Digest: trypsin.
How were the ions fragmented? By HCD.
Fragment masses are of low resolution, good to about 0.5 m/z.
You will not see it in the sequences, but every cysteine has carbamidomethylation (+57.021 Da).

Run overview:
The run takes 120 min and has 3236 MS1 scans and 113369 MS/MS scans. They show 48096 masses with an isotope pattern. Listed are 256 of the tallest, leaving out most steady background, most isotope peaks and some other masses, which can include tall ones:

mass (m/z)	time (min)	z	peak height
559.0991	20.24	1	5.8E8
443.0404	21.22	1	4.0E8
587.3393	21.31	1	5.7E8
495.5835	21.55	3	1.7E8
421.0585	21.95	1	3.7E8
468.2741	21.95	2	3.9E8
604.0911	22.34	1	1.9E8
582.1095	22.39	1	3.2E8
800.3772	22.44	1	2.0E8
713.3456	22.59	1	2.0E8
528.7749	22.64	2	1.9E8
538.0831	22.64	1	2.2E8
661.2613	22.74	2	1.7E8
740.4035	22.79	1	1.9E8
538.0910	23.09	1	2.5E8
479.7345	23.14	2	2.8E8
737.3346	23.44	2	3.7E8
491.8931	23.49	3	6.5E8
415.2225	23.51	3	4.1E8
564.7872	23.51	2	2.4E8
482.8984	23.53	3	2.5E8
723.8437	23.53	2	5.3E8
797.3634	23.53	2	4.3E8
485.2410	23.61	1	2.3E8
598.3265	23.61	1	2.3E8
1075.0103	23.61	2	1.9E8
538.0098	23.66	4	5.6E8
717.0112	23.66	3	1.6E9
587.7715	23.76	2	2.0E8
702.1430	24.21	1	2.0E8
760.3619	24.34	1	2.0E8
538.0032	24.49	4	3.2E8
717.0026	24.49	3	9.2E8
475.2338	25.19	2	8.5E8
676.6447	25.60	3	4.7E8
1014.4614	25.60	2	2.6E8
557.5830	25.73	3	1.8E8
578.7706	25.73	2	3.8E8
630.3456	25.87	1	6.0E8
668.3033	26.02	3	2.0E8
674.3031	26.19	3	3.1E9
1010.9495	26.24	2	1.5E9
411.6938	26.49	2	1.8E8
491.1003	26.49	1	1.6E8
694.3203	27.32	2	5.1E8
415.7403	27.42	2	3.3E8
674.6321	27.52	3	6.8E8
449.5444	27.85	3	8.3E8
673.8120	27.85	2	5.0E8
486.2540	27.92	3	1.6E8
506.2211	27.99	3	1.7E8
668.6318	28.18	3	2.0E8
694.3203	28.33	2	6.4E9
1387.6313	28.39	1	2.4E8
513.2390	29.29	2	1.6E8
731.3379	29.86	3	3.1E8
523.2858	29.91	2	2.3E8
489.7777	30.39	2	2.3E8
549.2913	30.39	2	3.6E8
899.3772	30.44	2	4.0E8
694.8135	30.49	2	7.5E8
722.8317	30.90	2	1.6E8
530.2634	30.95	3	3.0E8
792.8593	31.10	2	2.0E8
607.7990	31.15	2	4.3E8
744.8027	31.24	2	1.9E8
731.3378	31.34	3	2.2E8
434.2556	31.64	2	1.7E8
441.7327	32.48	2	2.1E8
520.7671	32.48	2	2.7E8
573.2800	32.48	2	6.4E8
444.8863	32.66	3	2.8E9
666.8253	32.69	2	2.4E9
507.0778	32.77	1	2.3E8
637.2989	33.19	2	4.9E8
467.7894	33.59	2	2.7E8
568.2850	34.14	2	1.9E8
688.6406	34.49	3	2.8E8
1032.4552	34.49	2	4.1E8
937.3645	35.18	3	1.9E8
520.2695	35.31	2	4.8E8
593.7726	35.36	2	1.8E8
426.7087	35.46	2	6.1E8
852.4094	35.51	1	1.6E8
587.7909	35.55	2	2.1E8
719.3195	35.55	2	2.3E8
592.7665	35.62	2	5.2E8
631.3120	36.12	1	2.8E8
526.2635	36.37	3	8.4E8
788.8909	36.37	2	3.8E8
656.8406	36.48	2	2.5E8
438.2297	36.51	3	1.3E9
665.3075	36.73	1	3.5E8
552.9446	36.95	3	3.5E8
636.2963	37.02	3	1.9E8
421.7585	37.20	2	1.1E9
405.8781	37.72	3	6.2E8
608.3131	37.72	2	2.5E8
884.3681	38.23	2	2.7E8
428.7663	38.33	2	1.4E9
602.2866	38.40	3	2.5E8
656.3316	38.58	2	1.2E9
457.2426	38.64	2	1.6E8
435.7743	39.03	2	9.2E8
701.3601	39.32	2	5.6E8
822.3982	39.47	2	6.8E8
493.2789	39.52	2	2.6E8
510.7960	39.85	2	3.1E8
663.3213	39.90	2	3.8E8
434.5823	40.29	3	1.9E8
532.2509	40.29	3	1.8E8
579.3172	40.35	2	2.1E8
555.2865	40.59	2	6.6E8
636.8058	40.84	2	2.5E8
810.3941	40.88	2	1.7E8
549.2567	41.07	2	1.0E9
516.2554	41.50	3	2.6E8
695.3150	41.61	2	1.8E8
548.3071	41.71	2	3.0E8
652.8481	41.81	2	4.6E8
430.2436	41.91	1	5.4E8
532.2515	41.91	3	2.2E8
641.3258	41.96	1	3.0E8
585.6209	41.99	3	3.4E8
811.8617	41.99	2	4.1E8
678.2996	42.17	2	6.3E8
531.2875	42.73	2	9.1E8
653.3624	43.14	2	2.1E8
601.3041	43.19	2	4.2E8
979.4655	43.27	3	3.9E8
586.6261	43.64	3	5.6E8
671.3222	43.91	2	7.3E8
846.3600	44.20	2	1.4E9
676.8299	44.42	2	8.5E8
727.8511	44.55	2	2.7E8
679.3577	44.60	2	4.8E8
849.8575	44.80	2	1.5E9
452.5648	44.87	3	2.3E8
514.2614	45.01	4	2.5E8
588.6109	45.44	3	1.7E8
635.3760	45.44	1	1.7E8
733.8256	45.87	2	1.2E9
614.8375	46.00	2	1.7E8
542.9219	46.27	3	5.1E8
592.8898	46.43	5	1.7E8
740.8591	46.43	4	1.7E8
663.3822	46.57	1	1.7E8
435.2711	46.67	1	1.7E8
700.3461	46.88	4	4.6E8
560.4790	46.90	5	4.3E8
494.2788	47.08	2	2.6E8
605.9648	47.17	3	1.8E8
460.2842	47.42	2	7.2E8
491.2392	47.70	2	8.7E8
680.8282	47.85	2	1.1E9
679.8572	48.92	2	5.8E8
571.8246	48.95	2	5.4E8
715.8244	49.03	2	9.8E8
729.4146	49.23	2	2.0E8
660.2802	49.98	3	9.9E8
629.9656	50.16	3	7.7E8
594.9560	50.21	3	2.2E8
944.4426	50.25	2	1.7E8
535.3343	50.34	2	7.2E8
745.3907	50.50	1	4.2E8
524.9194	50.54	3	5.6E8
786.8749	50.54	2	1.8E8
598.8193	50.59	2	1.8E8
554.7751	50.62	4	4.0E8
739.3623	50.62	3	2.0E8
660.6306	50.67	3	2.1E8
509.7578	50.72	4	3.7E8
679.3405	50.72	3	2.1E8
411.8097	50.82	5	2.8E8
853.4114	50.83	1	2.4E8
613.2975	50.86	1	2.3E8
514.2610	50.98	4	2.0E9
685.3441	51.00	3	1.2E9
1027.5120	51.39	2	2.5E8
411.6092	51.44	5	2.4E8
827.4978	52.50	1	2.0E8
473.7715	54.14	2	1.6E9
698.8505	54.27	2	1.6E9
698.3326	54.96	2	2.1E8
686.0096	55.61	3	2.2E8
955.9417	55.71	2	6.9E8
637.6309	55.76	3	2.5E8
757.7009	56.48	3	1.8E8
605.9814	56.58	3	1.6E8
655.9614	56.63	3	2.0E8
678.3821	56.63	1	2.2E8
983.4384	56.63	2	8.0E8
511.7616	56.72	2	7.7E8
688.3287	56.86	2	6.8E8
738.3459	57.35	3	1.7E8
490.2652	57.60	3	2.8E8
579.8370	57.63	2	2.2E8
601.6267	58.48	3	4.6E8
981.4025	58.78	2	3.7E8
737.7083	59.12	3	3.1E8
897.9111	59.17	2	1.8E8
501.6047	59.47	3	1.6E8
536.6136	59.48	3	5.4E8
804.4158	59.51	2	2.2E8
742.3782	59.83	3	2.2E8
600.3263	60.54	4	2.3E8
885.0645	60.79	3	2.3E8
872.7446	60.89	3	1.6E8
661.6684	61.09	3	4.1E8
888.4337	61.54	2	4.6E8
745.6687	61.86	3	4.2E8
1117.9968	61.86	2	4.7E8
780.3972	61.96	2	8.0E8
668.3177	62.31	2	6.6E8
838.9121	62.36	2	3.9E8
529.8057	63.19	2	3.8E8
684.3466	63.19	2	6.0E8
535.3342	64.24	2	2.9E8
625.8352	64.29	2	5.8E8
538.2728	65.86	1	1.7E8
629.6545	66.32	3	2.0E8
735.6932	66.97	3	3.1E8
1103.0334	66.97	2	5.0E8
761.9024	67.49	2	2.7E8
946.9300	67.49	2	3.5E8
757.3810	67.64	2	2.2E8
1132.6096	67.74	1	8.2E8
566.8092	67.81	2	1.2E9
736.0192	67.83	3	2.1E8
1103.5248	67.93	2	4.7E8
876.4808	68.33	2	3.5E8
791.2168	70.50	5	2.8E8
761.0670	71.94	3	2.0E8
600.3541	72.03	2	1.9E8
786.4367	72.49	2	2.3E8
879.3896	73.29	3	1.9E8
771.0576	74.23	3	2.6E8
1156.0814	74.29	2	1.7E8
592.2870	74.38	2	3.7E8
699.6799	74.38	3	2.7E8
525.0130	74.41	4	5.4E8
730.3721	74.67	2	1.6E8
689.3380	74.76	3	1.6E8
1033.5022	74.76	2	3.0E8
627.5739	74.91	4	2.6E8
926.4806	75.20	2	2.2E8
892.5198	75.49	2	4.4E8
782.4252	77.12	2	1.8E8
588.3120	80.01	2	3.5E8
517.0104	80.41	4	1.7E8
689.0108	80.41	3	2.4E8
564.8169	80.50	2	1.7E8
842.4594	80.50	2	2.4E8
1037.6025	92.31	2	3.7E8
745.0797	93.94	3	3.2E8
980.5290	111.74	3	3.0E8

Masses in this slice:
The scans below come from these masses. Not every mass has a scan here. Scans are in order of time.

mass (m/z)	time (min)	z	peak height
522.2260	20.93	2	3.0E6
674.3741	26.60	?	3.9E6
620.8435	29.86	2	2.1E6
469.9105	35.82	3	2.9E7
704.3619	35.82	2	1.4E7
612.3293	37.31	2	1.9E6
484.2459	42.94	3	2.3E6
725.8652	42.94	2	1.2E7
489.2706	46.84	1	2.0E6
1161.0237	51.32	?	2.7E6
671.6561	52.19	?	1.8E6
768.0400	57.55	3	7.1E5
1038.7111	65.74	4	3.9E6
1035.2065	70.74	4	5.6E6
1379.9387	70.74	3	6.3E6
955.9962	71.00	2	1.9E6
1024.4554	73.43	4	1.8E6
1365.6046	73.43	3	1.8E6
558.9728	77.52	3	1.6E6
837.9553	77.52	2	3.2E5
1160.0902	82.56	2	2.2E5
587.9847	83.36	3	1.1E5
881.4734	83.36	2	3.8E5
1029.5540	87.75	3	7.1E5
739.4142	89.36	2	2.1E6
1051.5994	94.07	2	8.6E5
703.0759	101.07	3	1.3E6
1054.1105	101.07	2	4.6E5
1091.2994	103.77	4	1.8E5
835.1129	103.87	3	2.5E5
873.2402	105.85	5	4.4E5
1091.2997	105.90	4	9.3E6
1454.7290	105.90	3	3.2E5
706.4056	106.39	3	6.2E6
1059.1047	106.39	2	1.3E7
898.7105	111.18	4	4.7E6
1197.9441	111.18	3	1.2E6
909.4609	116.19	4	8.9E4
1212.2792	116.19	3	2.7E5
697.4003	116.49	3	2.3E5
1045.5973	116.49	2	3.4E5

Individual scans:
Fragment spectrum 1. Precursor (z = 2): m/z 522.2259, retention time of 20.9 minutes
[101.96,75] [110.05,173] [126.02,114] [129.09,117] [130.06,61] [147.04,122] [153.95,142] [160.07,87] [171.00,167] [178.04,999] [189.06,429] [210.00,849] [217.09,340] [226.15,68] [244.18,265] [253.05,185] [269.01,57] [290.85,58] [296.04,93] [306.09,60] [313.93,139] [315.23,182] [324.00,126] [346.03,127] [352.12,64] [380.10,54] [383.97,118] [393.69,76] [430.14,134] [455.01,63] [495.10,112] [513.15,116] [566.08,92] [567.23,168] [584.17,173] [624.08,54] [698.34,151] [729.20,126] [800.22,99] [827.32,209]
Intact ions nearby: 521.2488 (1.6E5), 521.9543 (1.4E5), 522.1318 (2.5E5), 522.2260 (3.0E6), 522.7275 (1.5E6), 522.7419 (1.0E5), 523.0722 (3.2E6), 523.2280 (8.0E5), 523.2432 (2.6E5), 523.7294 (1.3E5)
Leading candidate: SEEMHDAPK
Probability correct: 0.99
Other candidates: none in contention
Peak annotations: 110.05: imm(H) | 129.09: y1-H2O | 147.04: y1 | 189.06: a2 | 217.09: b2 | 226.15: y2-H2O | 244.18: y2 | 315.23: y3 | 346.03: b3 | 430.14: y4 | 513.15: precursor-H2O^2 | 567.23: y5 | 698.34: y6 | 729.20: b6 | 800.22: b7 | 827.32: y7

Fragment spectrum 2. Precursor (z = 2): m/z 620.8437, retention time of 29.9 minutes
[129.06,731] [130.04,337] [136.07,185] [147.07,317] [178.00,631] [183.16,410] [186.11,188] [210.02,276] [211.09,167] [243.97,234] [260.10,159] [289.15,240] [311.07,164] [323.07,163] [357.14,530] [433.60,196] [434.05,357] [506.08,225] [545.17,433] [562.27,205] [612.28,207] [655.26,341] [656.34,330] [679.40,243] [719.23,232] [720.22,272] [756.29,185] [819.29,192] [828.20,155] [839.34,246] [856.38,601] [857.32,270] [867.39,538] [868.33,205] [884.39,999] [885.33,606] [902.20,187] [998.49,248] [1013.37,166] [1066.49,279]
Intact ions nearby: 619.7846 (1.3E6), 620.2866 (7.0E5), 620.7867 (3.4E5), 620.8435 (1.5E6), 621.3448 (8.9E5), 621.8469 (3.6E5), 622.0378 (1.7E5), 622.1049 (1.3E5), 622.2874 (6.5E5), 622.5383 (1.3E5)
Leading candidate: QNYRPPQPLK
Probability correct: 0.99
Other candidates: none in contention
Peak annotations: 129.06: y1-H2O | 136.07: imm(Y) | 147.07: y1 | 260.10: y2 | 357.14: y3 | 545.17: b4-NH3 | 562.27: b4 | 679.40: y6 | 756.29: b6 | 867.39: b7-NH3 | 868.33: b7-NH3 isotope | 884.39: b7 | 885.33: b7 isotope | 998.49: y8 | 1066.49: a9

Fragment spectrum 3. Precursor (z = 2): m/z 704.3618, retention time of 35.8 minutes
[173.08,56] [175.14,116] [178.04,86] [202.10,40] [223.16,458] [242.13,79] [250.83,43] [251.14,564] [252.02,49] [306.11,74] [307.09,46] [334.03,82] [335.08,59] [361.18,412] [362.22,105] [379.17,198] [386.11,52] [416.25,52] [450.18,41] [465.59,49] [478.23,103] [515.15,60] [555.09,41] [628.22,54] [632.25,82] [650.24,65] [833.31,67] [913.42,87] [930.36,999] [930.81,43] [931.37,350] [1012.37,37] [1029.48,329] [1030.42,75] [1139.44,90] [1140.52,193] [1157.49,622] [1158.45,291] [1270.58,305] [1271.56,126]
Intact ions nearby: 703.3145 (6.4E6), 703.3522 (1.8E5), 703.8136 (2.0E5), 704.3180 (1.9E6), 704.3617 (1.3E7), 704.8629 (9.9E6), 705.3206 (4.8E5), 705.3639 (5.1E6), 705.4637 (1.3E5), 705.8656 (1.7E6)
Leading candidate: HLQVPCQELQR
Probability correct: 0.99
Other candidates: none in contention
Peak annotations: 175.14: y1 | 223.16: a2 | 251.14: b2 | 361.18: b3-H2O | 379.17: b3 | 416.25: y3 | 450.18: a4 | 465.59: y7^2 | 478.23: b4 | 515.15: y8^2 | 833.31: y6 | 913.42: y7-NH3 | 930.36: y7 | 1012.37: y8-NH3 | 1029.48: y8 | 1030.42: y8 isotope | 1139.44: y9-H2O | 1140.52: y9-NH3 | 1157.49: y9 | 1158.45: y9 isotope | 1270.58: y10 | 1271.56: y10 isotope

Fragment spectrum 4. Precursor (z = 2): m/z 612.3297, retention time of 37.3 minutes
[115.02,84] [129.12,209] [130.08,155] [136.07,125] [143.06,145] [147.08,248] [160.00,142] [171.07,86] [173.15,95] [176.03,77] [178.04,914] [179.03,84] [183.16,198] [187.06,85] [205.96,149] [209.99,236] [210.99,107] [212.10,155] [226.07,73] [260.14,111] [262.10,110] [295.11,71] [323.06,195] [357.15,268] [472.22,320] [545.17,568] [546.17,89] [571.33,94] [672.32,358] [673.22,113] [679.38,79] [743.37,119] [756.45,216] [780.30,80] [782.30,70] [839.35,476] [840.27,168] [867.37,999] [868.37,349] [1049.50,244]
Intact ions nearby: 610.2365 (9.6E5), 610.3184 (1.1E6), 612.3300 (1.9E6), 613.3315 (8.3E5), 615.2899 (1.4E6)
Relative to scan 2, this peptide measures about 17.03 Da lighter. Shared peaks include that scan's y1, y2, y3 and y6. Moved by the same mass: scan 2's b4 to 545.17, b7 to 867.37.
Leading candidate: [Gln->pyro-Glu]-QNYRPPQPLK
Probability correct: 0.99
Other candidates: none in contention
Peak annotations: 129.12: y1-H2O | 136.07: imm(Y) | 147.08: y1 | 226.07: b2 | 260.14: y2 | 357.15: y3 | 545.17: b4 | 546.17: b4 isotope | 679.38: y6 | 839.35: a7 | 867.37: b7 | 868.37: b7 isotope | 1049.50: a9

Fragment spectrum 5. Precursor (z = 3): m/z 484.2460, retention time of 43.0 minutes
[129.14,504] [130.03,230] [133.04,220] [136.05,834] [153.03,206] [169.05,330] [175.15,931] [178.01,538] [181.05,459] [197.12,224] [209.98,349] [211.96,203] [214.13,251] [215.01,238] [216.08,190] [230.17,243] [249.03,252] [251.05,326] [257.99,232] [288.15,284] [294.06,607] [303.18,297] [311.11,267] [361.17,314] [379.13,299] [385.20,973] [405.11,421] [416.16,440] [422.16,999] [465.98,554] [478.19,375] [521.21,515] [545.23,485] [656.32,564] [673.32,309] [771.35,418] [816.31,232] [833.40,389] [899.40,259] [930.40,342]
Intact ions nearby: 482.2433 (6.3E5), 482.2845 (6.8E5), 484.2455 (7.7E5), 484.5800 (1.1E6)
Against scan 3, this peptide measures about 43.01 Da heavier. Recurring here: scan 3's y1, y3, y6, y7 and y7^2. Shifted by that mass: scan 3's b2 to 294.06, b3 to 422.16, b4 to 521.21.
Leading candidate: [Carbamyl]-HLQVPCQELQR
Probability correct: 0.85
Other candidates: anything else (confidence 0.15)
Peak annotations: 153.03: a1 | 175.15: y1 | 181.05: b1 | 211.96: b3^2 | 294.06: b2 | 303.18: y2 | 405.11: b3-NH3 | 416.16: y3 | 422.16: b3 | 465.98: y7^2 | 478.19: precursor-H2O^3 | 521.21: b4 | 545.23: y4 | 673.32: y5 | 816.31: y6-NH3 | 833.40: y6 | 930.40: y7

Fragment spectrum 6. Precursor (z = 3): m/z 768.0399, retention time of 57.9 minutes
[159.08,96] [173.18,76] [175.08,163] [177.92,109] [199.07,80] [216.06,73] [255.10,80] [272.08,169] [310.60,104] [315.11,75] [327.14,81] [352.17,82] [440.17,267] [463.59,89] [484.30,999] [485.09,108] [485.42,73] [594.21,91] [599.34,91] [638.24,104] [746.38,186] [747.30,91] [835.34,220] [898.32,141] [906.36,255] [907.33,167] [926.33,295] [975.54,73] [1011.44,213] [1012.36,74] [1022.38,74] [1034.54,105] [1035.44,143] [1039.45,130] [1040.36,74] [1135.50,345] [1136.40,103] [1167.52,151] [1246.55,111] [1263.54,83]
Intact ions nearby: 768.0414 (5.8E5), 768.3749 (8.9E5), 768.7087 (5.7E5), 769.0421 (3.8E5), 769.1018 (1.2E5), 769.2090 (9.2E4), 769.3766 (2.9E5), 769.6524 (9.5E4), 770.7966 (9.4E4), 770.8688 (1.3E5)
Leading candidate: DRPAPTQCLQTQCFDPLVR
Probability correct: 0.99
Other candidates: none in contention
Peak annotations: 175.08: y1 | 255.10: b2-NH3 | 272.08: b2 | 352.17: b3-NH3 | 440.17: b4 | 463.59: b8^2 | 484.30: y4 | 599.34: y5 | 638.24: b6 | 746.38: y6 | 747.30: y6 isotope | 898.32: a8 | 906.36: y7 | 907.33: y7 isotope | 926.33: b8 | 1022.38: b9-NH3 | 1034.54: y8 | 1039.45: b9 | 1040.36: b9 isotope | 1135.50: y9 | 1136.40: y9 isotope | 1167.52: b10 | 1246.55: y10-NH3 | 1263.54: y10

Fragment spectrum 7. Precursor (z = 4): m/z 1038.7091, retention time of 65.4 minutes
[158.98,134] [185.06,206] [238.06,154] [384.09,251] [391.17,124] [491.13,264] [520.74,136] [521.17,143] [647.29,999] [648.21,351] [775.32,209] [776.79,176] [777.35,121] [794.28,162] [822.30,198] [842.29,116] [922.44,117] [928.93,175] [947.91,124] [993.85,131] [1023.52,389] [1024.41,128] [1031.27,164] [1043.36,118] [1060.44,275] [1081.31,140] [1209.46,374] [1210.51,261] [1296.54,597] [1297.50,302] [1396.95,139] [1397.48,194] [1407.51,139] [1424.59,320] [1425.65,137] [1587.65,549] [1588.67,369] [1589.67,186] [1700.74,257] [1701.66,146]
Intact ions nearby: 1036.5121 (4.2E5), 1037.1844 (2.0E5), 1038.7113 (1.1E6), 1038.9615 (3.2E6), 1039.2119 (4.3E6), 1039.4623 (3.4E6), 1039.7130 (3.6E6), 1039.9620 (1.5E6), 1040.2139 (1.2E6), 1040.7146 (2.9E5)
Leading candidate: unidentified

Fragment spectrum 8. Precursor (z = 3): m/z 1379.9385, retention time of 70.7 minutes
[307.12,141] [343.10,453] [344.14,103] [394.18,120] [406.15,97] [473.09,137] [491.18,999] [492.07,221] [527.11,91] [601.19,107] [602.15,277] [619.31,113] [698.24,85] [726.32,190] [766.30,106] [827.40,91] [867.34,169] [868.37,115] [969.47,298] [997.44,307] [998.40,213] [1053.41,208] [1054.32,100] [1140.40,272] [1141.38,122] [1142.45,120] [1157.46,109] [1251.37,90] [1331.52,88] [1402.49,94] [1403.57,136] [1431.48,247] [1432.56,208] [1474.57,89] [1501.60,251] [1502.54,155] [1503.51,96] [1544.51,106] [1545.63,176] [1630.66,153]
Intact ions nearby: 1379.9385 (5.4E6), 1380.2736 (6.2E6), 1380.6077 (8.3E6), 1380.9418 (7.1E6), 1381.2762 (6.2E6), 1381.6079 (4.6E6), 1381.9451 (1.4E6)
Leading candidate: unidentified

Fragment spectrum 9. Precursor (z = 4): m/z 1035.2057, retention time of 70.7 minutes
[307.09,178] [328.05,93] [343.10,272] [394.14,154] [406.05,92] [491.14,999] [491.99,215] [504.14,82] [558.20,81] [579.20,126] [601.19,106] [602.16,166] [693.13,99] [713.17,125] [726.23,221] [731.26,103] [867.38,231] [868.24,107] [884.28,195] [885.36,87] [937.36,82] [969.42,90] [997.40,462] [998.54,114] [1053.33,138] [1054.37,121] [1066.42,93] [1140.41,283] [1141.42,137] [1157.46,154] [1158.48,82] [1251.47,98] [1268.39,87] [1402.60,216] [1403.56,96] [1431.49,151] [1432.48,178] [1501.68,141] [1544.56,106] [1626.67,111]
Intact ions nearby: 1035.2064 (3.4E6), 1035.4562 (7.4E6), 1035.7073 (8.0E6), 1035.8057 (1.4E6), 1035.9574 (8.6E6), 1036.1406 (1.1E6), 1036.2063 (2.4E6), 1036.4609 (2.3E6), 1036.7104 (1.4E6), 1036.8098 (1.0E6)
Leading candidate: no confident match

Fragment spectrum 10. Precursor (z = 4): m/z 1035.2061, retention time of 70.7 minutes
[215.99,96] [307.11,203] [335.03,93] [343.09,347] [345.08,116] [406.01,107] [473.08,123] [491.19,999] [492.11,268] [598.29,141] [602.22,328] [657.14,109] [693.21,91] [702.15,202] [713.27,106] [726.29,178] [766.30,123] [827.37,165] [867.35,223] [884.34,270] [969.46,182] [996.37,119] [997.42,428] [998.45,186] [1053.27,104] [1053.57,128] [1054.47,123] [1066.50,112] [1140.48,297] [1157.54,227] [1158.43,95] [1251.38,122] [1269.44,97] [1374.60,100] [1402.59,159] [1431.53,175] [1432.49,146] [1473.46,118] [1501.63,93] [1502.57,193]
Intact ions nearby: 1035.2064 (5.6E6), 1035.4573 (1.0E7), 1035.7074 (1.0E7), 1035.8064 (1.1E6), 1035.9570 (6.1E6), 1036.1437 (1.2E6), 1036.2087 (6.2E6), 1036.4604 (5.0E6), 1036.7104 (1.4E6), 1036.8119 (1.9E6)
Leading candidate: unassigned

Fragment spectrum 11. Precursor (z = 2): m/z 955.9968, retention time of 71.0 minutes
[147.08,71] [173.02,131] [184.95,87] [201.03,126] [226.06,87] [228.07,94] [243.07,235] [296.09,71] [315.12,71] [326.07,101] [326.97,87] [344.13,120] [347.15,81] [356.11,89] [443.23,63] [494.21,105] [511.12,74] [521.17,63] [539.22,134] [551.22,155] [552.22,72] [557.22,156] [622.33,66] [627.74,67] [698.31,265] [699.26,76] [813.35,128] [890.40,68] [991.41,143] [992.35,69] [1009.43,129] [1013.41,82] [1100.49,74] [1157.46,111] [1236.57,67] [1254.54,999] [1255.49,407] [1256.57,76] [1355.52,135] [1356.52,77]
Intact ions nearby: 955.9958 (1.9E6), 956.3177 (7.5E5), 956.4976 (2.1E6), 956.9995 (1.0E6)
Leading candidate: ISINQTPGSSLDFGFTVK
Probability correct: 0.99
Other candidates: none in contention
Peak annotations: 147.08: y1 | 173.02: a2 | 201.03: b2 | 228.07: y2-H2O | 296.09: b3-H2O | 347.15: y3 | 494.21: y4 | 539.22: b5-NH3 | 551.22: y5 | 552.22: y5 isotope | 627.74: y12^2 | 698.31: y6 | 699.26: y6 isotope | 813.35: y7 | 890.40: y17-H2O^2 | 1013.41: y9 | 1100.49: y10 | 1157.46: y11 | 1236.57: y12-H2O | 1254.54: y12 | 1255.49: y12 isotope | 1355.52: y13 | 1356.52: y13 isotope

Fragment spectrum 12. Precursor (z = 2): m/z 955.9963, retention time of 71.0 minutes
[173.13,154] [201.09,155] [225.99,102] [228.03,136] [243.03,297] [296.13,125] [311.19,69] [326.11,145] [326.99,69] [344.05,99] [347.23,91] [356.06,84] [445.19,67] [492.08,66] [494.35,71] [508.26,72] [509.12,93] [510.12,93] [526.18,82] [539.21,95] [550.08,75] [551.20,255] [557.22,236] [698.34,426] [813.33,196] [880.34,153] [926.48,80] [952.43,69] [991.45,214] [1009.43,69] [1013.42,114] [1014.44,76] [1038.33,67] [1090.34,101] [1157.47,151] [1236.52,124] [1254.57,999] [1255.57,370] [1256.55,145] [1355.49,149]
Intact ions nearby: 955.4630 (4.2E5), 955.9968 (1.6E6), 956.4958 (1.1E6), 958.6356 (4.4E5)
The same precursor as scan 11 and at about the same time. Shared peaks include scan 11's y4, y5, y6, y7, y9, y11, y12 and y13.
Leading candidate: ISINQTPGSSLDFGFTVK
Probability correct: 0.99
Other candidates: none in contention
Peak annotations: 173.13: a2 | 201.09: b2 | 228.03: y2-H2O | 296.13: b3-H2O | 347.23: y3 | 494.35: y4 | 539.21: b5-NH3 | 551.20: y5 | 698.34: y6 | 813.33: y7 | 880.34: b9-H2O | 926.48: y8 | 1013.42: y9 | 1014.44: y9 isotope | 1157.47: y11 | 1236.52: y12-H2O | 1254.57: y12 | 1255.57: y12 isotope | 1355.49: y13

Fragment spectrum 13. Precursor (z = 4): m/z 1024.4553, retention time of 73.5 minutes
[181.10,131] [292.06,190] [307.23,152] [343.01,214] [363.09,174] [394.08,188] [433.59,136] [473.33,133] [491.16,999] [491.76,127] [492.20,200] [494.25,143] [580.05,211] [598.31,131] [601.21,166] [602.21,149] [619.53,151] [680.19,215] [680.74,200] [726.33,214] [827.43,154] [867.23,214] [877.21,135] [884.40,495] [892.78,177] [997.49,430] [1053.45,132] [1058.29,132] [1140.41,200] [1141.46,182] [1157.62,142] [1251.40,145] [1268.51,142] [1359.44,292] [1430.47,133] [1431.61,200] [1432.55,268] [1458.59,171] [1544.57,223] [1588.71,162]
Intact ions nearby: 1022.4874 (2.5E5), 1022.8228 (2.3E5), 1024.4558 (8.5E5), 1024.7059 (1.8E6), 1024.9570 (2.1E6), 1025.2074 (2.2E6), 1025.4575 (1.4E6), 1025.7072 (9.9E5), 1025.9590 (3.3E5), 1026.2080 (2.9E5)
Leading candidate: RADPSAQTGICMAVEGDNCVFDGVIYQSGETFQPSCK
Probability correct: 0.99
Other candidates: none in contention
Peak annotations: 307.23: y2 | 343.01: b3 | 394.08: y3 | 491.16: y4 | 598.31: b6 | 601.21: y5-H2O | 680.19: b13^2 | 726.33: b7 | 827.43: b8 | 867.23: y7 | 884.40: b9 | 997.49: b10 | 1053.45: y9 | 1140.41: y10 or b21^2 | 1157.62: b11 | 1251.40: y11-NH3 | 1268.51: y11 | 1359.44: b13 | 1431.61: y12 | 1458.59: b14 | 1544.57: y13

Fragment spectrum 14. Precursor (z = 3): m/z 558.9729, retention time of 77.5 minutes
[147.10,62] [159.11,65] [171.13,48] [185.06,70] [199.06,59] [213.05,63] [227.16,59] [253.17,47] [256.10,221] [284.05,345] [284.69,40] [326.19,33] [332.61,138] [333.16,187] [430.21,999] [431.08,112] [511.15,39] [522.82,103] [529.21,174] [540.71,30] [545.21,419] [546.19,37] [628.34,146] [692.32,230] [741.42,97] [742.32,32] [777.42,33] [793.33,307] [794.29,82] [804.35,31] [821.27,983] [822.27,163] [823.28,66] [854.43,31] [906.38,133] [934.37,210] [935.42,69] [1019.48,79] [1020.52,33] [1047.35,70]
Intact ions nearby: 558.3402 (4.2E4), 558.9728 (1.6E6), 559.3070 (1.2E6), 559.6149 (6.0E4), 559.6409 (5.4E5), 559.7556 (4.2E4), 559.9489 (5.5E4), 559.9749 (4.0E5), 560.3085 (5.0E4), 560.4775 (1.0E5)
Leading candidate: LRCDFEILVVPWK
Probability correct: 0.99
Other candidates: none in contention
Peak annotations: 147.10: y1 | 159.11: imm(W) | 253.17: b2-NH3 | 333.16: y2 | 430.21: y3 or b3 | 529.21: y4 | 545.21: b4 | 546.19: b4 isotope | 628.34: y5 | 692.32: b5 | 741.42: y6 | 742.32: y6 isotope | 804.35: b6-NH3 | 821.27: b6 | 822.27: b6 isotope | 854.43: y7 | 906.38: a7 | 934.37: b7 | 935.42: b7 isotope | 1047.35: b8

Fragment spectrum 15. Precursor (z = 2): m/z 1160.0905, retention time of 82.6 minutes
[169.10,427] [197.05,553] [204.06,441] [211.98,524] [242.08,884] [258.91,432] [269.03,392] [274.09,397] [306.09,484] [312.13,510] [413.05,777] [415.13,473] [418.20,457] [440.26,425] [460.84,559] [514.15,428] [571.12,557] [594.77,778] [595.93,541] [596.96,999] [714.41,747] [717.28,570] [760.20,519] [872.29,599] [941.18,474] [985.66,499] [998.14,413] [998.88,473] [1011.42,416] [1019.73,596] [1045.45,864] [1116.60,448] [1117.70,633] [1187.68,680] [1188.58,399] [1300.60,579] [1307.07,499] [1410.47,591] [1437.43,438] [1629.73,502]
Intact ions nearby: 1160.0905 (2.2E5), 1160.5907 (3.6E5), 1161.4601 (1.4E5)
Leading candidate: LTAEFEEAQLAASQLQAELEK
Probability correct: 0.90
Other candidates: none in contention
Peak annotations: 197.05: b2-H2O | 415.13: b4 | 594.77: y11^2 | 717.28: y6 | 1045.45: y9 | 1116.60: y10 | 1187.68: y11 | 1188.58: y11 isotope | 1300.60: y12

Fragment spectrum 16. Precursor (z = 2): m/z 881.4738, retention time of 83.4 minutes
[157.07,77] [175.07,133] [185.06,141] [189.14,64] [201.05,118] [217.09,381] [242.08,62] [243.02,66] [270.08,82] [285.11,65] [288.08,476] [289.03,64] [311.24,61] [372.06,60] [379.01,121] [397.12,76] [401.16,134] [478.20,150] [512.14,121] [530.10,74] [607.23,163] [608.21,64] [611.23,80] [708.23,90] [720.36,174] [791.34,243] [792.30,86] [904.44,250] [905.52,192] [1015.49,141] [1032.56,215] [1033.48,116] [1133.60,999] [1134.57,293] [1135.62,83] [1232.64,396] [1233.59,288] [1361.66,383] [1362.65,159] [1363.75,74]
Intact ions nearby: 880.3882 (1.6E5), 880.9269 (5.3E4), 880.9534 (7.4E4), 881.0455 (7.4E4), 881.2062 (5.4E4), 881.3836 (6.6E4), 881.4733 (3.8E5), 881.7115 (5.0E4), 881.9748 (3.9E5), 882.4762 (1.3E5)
Leading candidate: SEALEVTQLAIEVGFR
Probability correct: 0.99
Other candidates: none in contention
Peak annotations: 157.07: y1-H2O | 175.07: y1 | 189.14: a2 | 217.09: b2 | 270.08: b3-H2O | 288.08: b3 | 379.01: y3 | 401.16: b4 | 478.20: y4 | 512.14: b5-H2O | 530.10: b5 | 607.23: y5 | 608.21: y5 isotope | 611.23: b6-H2O | 720.36: y6 | 791.34: y7 | 792.30: y7 isotope | 904.44: y8 | 1015.49: y9-NH3 | 1032.56: y9 | 1033.48: y9 isotope | 1133.60: y10 | 1134.57: y10 isotope | 1232.64: y11 | 1233.59: y11 isotope | 1361.66: y12 | 1362.65: y12 isotope

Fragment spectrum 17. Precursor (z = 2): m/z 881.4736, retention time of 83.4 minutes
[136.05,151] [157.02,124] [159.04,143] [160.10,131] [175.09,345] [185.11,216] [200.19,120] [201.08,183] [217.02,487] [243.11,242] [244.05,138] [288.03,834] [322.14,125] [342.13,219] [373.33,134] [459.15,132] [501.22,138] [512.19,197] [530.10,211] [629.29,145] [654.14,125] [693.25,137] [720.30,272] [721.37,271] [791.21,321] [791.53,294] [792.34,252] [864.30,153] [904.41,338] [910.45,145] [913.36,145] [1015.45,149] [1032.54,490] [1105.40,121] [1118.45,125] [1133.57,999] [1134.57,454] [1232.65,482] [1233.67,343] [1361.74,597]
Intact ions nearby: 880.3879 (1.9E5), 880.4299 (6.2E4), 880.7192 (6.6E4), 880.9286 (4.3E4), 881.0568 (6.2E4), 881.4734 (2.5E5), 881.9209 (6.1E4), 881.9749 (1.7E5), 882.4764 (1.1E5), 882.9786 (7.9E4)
The same precursor as scan 16 and at about the same time. Shared peaks include scan 16's y1, y6, y7, y8, y9, y10, y11 and y12.
Leading candidate: SEALEVTQLAIEVGFR
Probability correct: 0.99
Other candidates: none in contention
Peak annotations: 157.02: y1-H2O | 175.09: y1 | 217.02: b2 | 288.03: b3 | 322.14: y2 | 512.19: b5-H2O | 530.10: b5 | 629.29: b6 | 720.30: y6 | 791.21: y7 | 904.41: y8 | 1015.45: y9-NH3 | 1032.54: y9 | 1133.57: y10 | 1134.57: y10 isotope | 1232.65: y11 | 1233.67: y11 isotope | 1361.74: y12

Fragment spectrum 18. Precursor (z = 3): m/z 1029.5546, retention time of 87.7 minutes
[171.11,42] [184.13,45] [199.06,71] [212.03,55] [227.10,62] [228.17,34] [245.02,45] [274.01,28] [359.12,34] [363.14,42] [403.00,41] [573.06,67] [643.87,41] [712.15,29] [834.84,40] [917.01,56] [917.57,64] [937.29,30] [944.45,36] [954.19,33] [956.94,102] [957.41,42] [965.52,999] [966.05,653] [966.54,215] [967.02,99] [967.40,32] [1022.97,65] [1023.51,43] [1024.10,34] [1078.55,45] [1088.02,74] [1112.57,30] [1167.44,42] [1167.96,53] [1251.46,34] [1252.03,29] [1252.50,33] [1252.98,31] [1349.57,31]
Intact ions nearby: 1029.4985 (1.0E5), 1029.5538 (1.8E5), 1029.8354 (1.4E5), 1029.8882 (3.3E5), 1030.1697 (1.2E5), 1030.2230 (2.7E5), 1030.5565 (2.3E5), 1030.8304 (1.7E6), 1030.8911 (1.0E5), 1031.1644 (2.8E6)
Leading candidate: IIFPNPACEDPPAVLLEVQGTLQRPVGR
Probability correct: 0.90
Other candidates: none in contention
Peak annotations: 199.06: a2 | 227.10: b2 | 917.01: y17^2 | 956.94: y18-H2O^2 or y18-NH3^2 | 965.52: y18^2 | 1078.55: y20-H2O^2 | 1167.96: y21^2

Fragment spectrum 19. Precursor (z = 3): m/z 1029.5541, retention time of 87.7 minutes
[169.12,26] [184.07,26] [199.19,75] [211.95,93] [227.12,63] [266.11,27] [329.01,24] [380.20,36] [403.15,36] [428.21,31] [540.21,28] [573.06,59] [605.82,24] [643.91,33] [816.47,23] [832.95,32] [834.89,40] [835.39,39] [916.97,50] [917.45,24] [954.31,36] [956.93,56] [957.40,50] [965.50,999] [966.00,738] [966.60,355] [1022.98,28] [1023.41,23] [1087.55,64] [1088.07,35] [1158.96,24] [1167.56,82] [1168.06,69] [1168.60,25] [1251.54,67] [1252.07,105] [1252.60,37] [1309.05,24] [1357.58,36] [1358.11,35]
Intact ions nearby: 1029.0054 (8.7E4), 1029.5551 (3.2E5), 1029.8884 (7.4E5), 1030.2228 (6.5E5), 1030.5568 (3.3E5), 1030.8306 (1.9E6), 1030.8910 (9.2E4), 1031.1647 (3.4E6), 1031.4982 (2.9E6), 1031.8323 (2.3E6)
Same precursor as scan 18 and at about the same time. Recurring here: scan 18's b2, y17^2, y18^2 and y21^2.
Leading candidate: IIFPNPACEDPPAVLLEVQGTLQRPVGR
Probability correct: 0.90
Other candidates: none in contention
Peak annotations: 199.19: a2 | 227.12: b2 | 428.21: y4 | 832.95: y15^2 | 834.89: y23^3 | 916.97: y17^2 | 954.31: y26^3 | 965.50: y18^2 | 1022.98: y19^2 | 1087.55: y20^2 | 1167.56: y21^2 | 1252.07: b23^2 or y23^2

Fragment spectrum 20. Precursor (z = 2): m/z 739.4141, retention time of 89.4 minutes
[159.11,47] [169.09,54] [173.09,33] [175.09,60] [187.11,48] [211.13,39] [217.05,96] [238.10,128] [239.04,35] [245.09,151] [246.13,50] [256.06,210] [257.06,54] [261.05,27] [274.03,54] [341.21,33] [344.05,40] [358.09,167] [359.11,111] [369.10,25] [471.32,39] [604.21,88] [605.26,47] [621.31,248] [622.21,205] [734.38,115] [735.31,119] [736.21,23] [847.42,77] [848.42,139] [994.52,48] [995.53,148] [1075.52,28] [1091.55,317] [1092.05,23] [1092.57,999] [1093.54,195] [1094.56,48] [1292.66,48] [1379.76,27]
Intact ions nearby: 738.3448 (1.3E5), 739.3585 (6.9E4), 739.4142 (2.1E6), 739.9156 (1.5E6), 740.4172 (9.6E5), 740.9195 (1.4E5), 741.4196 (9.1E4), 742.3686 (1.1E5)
Leading candidate: VSSLPFLLPYWR
Probability correct: 0.99
Other candidates: none in contention
Peak annotations: 169.09: b2-H2O | 175.09: y1 | 187.11: b2 | 256.06: b3-H2O | 274.03: b3 | 344.05: y2-NH3 | 369.10: b4-H2O | 604.21: y4-NH3 | 621.31: y4 | 734.38: y5 | 847.42: y6 | 994.52: y7 | 1091.55: y8

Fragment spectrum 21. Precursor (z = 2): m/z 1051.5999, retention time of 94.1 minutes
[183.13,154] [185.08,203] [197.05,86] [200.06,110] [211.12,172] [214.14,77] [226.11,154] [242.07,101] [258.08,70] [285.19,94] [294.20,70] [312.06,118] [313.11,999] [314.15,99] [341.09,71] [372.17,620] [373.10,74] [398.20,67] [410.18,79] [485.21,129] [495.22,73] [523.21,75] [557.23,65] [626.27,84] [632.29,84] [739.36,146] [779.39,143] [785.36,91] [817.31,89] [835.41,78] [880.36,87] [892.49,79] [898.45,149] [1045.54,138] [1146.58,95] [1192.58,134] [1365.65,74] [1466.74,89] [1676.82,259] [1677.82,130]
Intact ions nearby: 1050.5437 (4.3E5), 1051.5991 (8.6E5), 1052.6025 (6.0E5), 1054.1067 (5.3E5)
Leading candidate: IAQLPLTGSTS[Formyl]IIFFLPQK
Probability correct: 0.30
Other candidates: IAQLPLTGS[Formyl]TSIIFFLPQK (confidence 0.30); IAQLPLTGST[Formyl]SIIFFLPQK (confidence 0.20); anything else (confidence 0.20)
Peak annotations (first sequence): 185.08: b2 | 258.08: y2-NH3 | 285.19: a3 | 313.11: b3 | 372.17: y3 | 373.10: y3 isotope | 398.20: a4 | 485.21: y4 | 495.22: a5 | 523.21: b5 | 632.29: y5 | 779.39: y6 | 892.49: y7 | 1192.58: b12-H2O | 1365.65: y12 | 1466.74: y13 | 1676.82: y15 | 1677.82: y15 isotope

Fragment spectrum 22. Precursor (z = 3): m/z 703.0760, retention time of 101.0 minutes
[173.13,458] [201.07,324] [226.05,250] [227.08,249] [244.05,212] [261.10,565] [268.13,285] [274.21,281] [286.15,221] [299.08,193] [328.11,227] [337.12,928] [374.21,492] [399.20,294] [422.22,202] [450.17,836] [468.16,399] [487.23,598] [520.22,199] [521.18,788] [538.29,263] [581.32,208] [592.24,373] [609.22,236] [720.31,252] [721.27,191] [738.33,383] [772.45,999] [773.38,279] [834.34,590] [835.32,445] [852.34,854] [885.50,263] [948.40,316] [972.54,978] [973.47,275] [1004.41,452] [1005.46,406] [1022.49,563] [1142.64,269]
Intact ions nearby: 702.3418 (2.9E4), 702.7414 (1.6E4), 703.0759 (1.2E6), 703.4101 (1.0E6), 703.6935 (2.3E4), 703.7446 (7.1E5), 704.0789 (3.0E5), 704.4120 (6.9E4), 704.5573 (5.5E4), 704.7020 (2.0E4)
Leading candidate: QPQLAAENLGISLATLLLNK
Probability correct: 0.99
Other candidates: none in contention
Peak annotations: 226.05: b2 | 244.05: y2-NH3 or y4^2 | 261.10: y2 | 337.12: b3-NH3 | 374.21: y3 | 450.17: b4-NH3 | 487.23: y4 | 520.22: b5-H2O | 521.18: b5-NH3 | 538.29: b5 | 581.32: a6 | 592.24: b6-NH3 | 609.22: b6 | 720.31: b7-H2O | 738.33: b7 | 772.45: y7 | 773.38: y7 isotope | 834.34: b8-H2O | 852.34: b8 | 885.50: y8 | 948.40: b9-NH3 | 972.54: y9 | 973.47: y9 isotope | 1022.49: b10 | 1142.64: y11

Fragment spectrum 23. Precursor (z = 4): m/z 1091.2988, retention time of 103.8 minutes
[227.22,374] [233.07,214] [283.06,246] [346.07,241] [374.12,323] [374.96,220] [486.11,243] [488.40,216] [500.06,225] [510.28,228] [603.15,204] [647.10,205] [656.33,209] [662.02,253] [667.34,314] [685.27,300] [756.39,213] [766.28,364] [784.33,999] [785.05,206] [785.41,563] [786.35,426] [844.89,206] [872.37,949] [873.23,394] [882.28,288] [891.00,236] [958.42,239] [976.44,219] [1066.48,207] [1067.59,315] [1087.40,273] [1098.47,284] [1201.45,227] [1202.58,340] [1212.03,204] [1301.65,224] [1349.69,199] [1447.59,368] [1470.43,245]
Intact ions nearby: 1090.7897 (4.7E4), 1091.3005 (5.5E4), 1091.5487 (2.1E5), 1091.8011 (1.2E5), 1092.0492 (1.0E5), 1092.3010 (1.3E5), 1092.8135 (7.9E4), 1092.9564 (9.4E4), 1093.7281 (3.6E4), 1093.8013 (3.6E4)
Leading candidate: LHTDAFVPGQPFELQFLVLENEYQVFVNSKPICQFAH
Probability correct: 0.90
Other candidates: none in contention
Peak annotations: 227.22: y2 | 233.07: b2-H2O | 374.12: y3 | 510.28: a5 | 662.02: y5 | 667.34: b6-H2O | 685.27: b6 | 756.39: a7 | 766.28: b7-H2O | 784.33: b7 | 872.37: y7 | 873.23: y7 isotope | 1066.48: b10 | 1067.59: y26^3 | 1087.40: y9 | 1201.45: y10 | 1202.58: y20-H2O^2 | 1212.03: y20^2 | 1447.59: y12

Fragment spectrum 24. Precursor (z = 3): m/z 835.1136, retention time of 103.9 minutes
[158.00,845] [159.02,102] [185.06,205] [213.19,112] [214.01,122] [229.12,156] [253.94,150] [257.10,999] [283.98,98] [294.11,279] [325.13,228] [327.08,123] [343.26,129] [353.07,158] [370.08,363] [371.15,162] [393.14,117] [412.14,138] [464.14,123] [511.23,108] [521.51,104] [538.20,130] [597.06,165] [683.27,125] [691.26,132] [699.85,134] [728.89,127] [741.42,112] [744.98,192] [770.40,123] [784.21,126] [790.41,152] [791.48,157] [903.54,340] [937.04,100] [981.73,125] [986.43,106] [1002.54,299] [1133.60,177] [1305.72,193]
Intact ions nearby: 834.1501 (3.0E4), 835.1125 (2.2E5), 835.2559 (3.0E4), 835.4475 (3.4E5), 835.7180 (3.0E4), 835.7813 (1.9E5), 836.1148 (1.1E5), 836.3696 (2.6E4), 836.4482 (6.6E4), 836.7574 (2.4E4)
Leading candidate: [Carbamyl]-NVLQPSSVDSQTAMVLVNAIVFK
Probability correct: 0.90
Other candidates: none in contention
Peak annotations: 158.00: b1 | 229.12: a2 | 257.10: b2 | 294.11: y2 | 353.07: b3-NH3 | 370.08: b3 | 393.14: y3 | 691.26: y6 | 790.41: y7 | 903.54: y8 | 1002.54: y9 | 1133.60: y10 | 1305.72: y12

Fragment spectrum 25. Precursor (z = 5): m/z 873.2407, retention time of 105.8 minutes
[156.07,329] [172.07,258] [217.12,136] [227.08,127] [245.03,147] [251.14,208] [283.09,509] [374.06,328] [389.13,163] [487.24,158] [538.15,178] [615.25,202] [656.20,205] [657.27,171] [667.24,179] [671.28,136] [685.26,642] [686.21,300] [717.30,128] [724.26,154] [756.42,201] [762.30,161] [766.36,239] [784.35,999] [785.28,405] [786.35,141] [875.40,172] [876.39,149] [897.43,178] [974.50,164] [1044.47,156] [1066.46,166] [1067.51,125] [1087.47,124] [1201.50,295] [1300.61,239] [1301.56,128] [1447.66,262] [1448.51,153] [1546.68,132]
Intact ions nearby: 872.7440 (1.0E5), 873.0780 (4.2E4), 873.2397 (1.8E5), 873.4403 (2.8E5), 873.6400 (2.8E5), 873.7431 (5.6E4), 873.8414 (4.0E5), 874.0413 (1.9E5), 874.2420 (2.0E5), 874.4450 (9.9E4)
Same neutral mass as scan 23, in a different charge state, but 2 min later. Recurring here: that scan's b6, b7, b10, y2, y3, y9, y10 and y12.
Leading candidate: LHTDAFVPGQPFELQFLVLENEYQVFVNSKPICQFAH
Probability correct: 0.90
Other candidates: none in contention
Peak annotations: 156.07: y1 | 227.08: y2 | 251.14: b2 | 374.06: y3 | 538.15: b5 | 667.24: b6-H2O | 685.26: b6 | 686.21: b6 isotope | 724.26: y12^2 | 756.42: a7 | 766.36: b7-H2O | 784.35: b7 | 785.28: b7 isotope | 1066.46: b10 | 1067.51: b10 isotope | 1087.47: y9 | 1201.50: y10 | 1300.61: y11 | 1301.56: y11 isotope | 1447.66: y12 | 1448.51: y12 isotope | 1546.68: y13

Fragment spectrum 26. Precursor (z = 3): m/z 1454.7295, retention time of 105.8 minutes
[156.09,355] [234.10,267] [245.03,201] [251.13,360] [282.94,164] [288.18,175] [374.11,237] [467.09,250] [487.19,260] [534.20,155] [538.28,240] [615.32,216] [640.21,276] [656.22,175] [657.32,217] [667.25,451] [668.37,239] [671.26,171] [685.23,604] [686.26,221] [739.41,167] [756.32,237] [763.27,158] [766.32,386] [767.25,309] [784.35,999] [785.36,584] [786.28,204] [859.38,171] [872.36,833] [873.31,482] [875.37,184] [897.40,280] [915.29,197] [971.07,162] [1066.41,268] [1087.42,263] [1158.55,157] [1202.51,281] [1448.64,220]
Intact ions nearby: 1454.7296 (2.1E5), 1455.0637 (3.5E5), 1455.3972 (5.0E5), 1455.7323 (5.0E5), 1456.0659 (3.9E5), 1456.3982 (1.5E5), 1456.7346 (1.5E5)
The same neutral mass as scan 25, in a different charge state and at about the same time. Shared peaks include scan 25's b2, b5, b6, b7, b10, y1, y3 and y9.
Leading candidate: LHTDAFVPGQPFELQFLVLENEYQVFVNSKPICQFAH
Probability correct: 0.90
Other candidates: none in contention
Peak annotations: 156.09: y1 | 234.10: b4^2 | 251.13: b2 | 374.11: y3 | 467.09: b4 | 534.20: b10^2 | 538.28: b5 | 656.22: b12^2 | 657.32: a6 | 667.25: b6-H2O | 668.37: b6-H2O isotope | 685.23: b6 | 686.26: b6 isotope | 756.32: a7 | 766.32: b7-H2O | 784.35: b7 | 785.36: b7 isotope | 872.36: y7 | 873.31: y7 isotope | 971.07: b17^2 | 1066.41: b10 | 1087.42: y9 | 1202.51: y20-H2O^2 | 1448.64: precursor-H2O^3

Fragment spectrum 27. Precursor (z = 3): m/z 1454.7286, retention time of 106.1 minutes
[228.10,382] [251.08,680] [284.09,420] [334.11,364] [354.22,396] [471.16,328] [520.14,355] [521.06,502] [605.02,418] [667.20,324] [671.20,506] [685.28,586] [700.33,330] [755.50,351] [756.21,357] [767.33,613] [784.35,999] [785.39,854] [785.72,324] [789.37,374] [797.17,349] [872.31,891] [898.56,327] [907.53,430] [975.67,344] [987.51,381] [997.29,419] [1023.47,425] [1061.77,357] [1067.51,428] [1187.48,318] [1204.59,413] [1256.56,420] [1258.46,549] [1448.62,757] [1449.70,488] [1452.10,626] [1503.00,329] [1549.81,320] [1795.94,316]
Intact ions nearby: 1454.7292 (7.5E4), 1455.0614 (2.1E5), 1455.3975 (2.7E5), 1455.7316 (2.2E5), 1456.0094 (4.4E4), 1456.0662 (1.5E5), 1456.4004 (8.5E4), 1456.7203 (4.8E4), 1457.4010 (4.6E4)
Same neutral mass as scan 23, at another charge, but 2 min later. Shared peaks include scan 23's b6, b7, y7 and y26^3.
Leading candidate: LHTDAFVPGQPFELQFLVLENEYQVFVNSKPICQFAH
Probability correct: 0.60
Other candidates: anything else (confidence 0.40)
Peak annotations: 251.08: b2 | 685.28: b6 | 784.35: b7 | 872.31: y7 | 1067.51: y26^3

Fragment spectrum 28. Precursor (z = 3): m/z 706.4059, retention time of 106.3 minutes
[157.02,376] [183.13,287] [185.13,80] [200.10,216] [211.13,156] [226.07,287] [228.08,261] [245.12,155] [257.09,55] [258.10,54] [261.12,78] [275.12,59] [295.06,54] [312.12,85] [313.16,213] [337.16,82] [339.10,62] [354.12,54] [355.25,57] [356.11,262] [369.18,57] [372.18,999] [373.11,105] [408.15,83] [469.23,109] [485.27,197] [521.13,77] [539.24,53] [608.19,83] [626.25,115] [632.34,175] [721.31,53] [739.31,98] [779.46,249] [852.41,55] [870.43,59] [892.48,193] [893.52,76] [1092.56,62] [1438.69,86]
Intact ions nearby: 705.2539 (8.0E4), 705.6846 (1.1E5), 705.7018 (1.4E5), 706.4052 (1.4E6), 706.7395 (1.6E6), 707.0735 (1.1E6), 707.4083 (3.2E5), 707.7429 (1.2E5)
Leading candidate: [Carbamyl]-IAQLPLTGSTSIIFFLPQK
Probability correct: 0.85
Other candidates: anything else (confidence 0.15)
Peak annotations: 157.02: b1 | 200.10: a2 | 228.08: b2 | 257.09: y2-H2O | 275.12: y2 | 339.10: b3-NH3 | 354.12: y3-H2O | 355.25: y3-NH3 | 356.11: b3 | 372.18: y3 | 373.11: y3 isotope | 469.23: b4 | 485.27: y4 | 632.34: y5 | 779.46: y6 | 892.48: y7 | 893.52: y7 isotope | 1092.56: y9 | 1438.69: y13

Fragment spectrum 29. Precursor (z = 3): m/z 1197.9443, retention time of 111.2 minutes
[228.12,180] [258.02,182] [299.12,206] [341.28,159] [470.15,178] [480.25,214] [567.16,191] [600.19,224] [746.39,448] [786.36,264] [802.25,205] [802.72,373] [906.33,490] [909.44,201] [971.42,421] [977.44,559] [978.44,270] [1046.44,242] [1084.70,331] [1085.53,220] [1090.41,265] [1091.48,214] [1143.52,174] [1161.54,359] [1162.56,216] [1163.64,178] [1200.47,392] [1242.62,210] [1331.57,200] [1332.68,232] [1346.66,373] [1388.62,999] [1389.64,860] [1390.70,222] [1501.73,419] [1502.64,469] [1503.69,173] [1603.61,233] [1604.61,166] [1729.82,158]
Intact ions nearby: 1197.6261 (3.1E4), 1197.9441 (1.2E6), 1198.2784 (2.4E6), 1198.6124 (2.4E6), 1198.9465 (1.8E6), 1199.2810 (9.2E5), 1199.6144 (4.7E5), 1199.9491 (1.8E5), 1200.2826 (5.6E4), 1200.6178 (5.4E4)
Leading candidate: KLDLNSDGQLDFQEFLNLIGGLAIACHESFVK
Probability correct: 0.99
Other candidates: none in contention
Peak annotations: 228.12: y2-H2O | 470.15: b4 | 480.25: y4 | 600.19: b11^2 | 746.39: y6 | 786.36: b7 | 802.72: b14^2 | 906.33: y7 | 971.42: b9 | 977.44: y8 | 978.44: y8 isotope | 1046.44: b18^2 | 1084.70: b10 | 1085.53: b10 isotope | 1090.41: y9 | 1091.48: y9 isotope | 1143.52: y10-H2O | 1161.54: y10 | 1162.56: y10 isotope | 1242.62: b23-H2O^2 | 1331.57: y12 | 1346.66: b12 | 1388.62: y13 | 1389.64: y13 isotope | 1501.73: y14 | 1502.64: y14 isotope | 1603.61: b14 | 1604.61: b14 isotope

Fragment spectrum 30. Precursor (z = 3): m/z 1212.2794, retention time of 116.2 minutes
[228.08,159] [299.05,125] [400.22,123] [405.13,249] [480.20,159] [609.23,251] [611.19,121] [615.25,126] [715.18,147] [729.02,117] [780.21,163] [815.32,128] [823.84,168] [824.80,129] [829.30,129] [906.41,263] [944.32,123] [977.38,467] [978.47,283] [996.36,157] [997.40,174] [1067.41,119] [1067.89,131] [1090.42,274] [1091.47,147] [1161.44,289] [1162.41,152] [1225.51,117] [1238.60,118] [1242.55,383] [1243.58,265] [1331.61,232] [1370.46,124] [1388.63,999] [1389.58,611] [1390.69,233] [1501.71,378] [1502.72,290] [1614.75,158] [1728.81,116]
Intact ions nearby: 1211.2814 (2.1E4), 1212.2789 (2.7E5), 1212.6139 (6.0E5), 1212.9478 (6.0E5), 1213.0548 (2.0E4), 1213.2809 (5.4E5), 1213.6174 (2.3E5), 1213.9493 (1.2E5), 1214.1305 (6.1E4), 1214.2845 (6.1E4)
Relative to scan 29, this peptide measures about 43.01 Da heavier. Recurring here: that scan's y4, y7, y8, y9, y10, y12, y13 and y14. Moved by the same mass, divided by the ion's charge: that scan's b7 to 829.30, b14^2 to 823.84, b18^2 to 1067.89.
Leading candidate: [Carbamyl]-KLDLNSDGQLDFQEFLNLIGGLAIACHESFVK
Probability correct: 0.75
Other candidates: anything else (confidence 0.25)
Peak annotations: 228.08: y2-H2O | 400.22: b3 | 480.20: y4 | 609.23: y5 | 823.84: b14^2 | 829.30: b7 | 906.41: y7 | 977.38: y8 | 978.47: y8 isotope | 996.36: b9-H2O | 997.40: b9-NH3 | 1067.89: b18^2 | 1090.42: y9 | 1091.47: y9 isotope | 1161.44: y10 | 1162.41: y10 isotope | 1225.51: b11-NH3 | 1242.55: b11 | 1243.58: b11 isotope | 1331.61: y12 | 1388.63: y13 | 1501.71: y14 | 1502.72: y14 isotope | 1614.75: y15 | 1728.81: y16

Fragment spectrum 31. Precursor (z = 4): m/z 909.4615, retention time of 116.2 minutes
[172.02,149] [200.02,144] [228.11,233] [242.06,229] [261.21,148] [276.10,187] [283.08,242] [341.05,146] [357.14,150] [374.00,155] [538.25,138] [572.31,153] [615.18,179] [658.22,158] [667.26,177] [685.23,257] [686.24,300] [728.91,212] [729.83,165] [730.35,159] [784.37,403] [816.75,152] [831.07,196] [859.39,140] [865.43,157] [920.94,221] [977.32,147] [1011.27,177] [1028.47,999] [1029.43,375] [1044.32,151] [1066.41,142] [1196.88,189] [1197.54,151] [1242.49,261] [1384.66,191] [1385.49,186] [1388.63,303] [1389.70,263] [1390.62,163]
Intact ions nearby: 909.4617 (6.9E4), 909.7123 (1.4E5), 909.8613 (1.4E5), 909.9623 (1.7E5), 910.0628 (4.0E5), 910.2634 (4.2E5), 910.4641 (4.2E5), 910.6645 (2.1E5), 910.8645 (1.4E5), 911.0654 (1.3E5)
Leading candidate: unknown

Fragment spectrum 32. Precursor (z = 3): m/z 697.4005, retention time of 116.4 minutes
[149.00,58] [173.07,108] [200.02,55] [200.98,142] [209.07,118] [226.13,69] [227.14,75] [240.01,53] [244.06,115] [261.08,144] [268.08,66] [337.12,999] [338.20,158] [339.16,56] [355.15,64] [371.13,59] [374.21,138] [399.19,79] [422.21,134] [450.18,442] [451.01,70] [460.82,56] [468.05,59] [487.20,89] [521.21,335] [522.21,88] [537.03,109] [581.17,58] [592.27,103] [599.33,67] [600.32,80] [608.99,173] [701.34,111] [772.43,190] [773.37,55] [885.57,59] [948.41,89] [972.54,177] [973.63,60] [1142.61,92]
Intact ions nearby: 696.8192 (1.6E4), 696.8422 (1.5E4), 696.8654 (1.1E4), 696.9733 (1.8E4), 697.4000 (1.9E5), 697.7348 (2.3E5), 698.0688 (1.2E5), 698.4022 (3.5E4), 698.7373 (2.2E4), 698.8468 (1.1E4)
Against scan 22, the neutral mass is about 17.03 Da lighter. Recurring here: scan 22's y2, y3, y4, y7, y8, y9 and y11. Moved by the same mass: that scan's b2 to 209.07, b5 to 521.21, b6 to 592.27.
Leading candidate: [Gln->pyro-Glu]-QPQLAAENLGISLATLLLNK
Probability correct: 0.99
Other candidates: none in contention
Peak annotations: 209.07: b2 | 244.06: y2-NH3 or y4^2 | 261.08: y2 | 337.12: b3 | 374.21: y3 | 422.21: a4 | 450.18: b4 | 451.01: b4 isotope | 487.20: y4 | 521.21: b5 | 522.21: b5 isotope | 592.27: b6 | 600.32: y5 | 701.34: y6 | 772.43: y7 | 773.37: y7 isotope | 885.57: y8 | 948.41: b9 | 972.54: y9 | 973.63: y9 isotope | 1142.61: y11

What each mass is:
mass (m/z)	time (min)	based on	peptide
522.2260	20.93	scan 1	SEEMHDAPK
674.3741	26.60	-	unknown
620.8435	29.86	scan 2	QNYRPPQPLK
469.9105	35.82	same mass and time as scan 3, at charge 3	HLQVPCQELQR
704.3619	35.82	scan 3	HLQVPCQELQR
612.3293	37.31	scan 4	[Gln->pyro-Glu]-QNYRPPQPLK
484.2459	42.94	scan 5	[Carbamyl]-HLQVPCQELQR
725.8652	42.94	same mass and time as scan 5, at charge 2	[Carbamyl]-HLQVPCQELQR
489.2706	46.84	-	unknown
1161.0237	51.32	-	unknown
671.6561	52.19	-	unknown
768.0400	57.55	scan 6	DRPAPTQCLQTQCFDPLVR
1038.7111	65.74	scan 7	unknown
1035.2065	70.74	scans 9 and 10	unknown
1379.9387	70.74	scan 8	unknown
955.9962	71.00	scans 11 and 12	ISINQTPGSSLDFGFTVK
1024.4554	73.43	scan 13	RADPSAQTGICMAVEGDNCVFDGVIYQSGETFQPSCK
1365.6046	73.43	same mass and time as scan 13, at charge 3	RADPSAQTGICMAVEGDNCVFDGVIYQSGETFQPSCK
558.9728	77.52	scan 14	LRCDFEILVVPWK
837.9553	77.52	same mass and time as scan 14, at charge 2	LRCDFEILVVPWK
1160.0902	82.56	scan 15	LTAEFEEAQLAASQLQAELEK
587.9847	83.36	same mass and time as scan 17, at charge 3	SEALEVTQLAIEVGFR
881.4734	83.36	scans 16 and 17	SEALEVTQLAIEVGFR
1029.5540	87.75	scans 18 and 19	IIFPNPACEDPPAVLLEVQGTLQRPVGR
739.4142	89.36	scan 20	VSSLPFLLPYWR
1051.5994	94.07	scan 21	IAQLPLTGSTS[Formyl]IIFFLPQK (site uncertain)
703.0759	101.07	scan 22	QPQLAAENLGISLATLLLNK
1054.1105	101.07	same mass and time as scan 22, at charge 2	QPQLAAENLGISLATLLLNK
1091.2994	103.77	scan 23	LHTDAFVPGQPFELQFLVLENEYQVFVNSKPICQFAH
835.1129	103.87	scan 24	[Carbamyl]-NVLQPSSVDSQTAMVLVNAIVFK
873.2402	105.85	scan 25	LHTDAFVPGQPFELQFLVLENEYQVFVNSKPICQFAH
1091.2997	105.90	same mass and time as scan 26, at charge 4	LHTDAFVPGQPFELQFLVLENEYQVFVNSKPICQFAH
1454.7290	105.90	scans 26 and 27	LHTDAFVPGQPFELQFLVLENEYQVFVNSKPICQFAH
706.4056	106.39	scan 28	[Carbamyl]-IAQLPLTGSTSIIFFLPQK
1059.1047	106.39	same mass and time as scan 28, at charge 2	[Carbamyl]-IAQLPLTGSTSIIFFLPQK
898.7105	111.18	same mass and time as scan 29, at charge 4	KLDLNSDGQLDFQEFLNLIGGLAIACHESFVK
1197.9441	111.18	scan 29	KLDLNSDGQLDFQEFLNLIGGLAIACHESFVK
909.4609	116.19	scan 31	unknown
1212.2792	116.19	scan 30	[Carbamyl]-KLDLNSDGQLDFQEFLNLIGGLAIACHESFVK (uncertain)
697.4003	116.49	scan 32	[Gln->pyro-Glu]-QPQLAAENLGISLATLLLNK
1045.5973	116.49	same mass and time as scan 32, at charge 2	[Gln->pyro-Glu]-QPQLAAENLGISLATLLLNK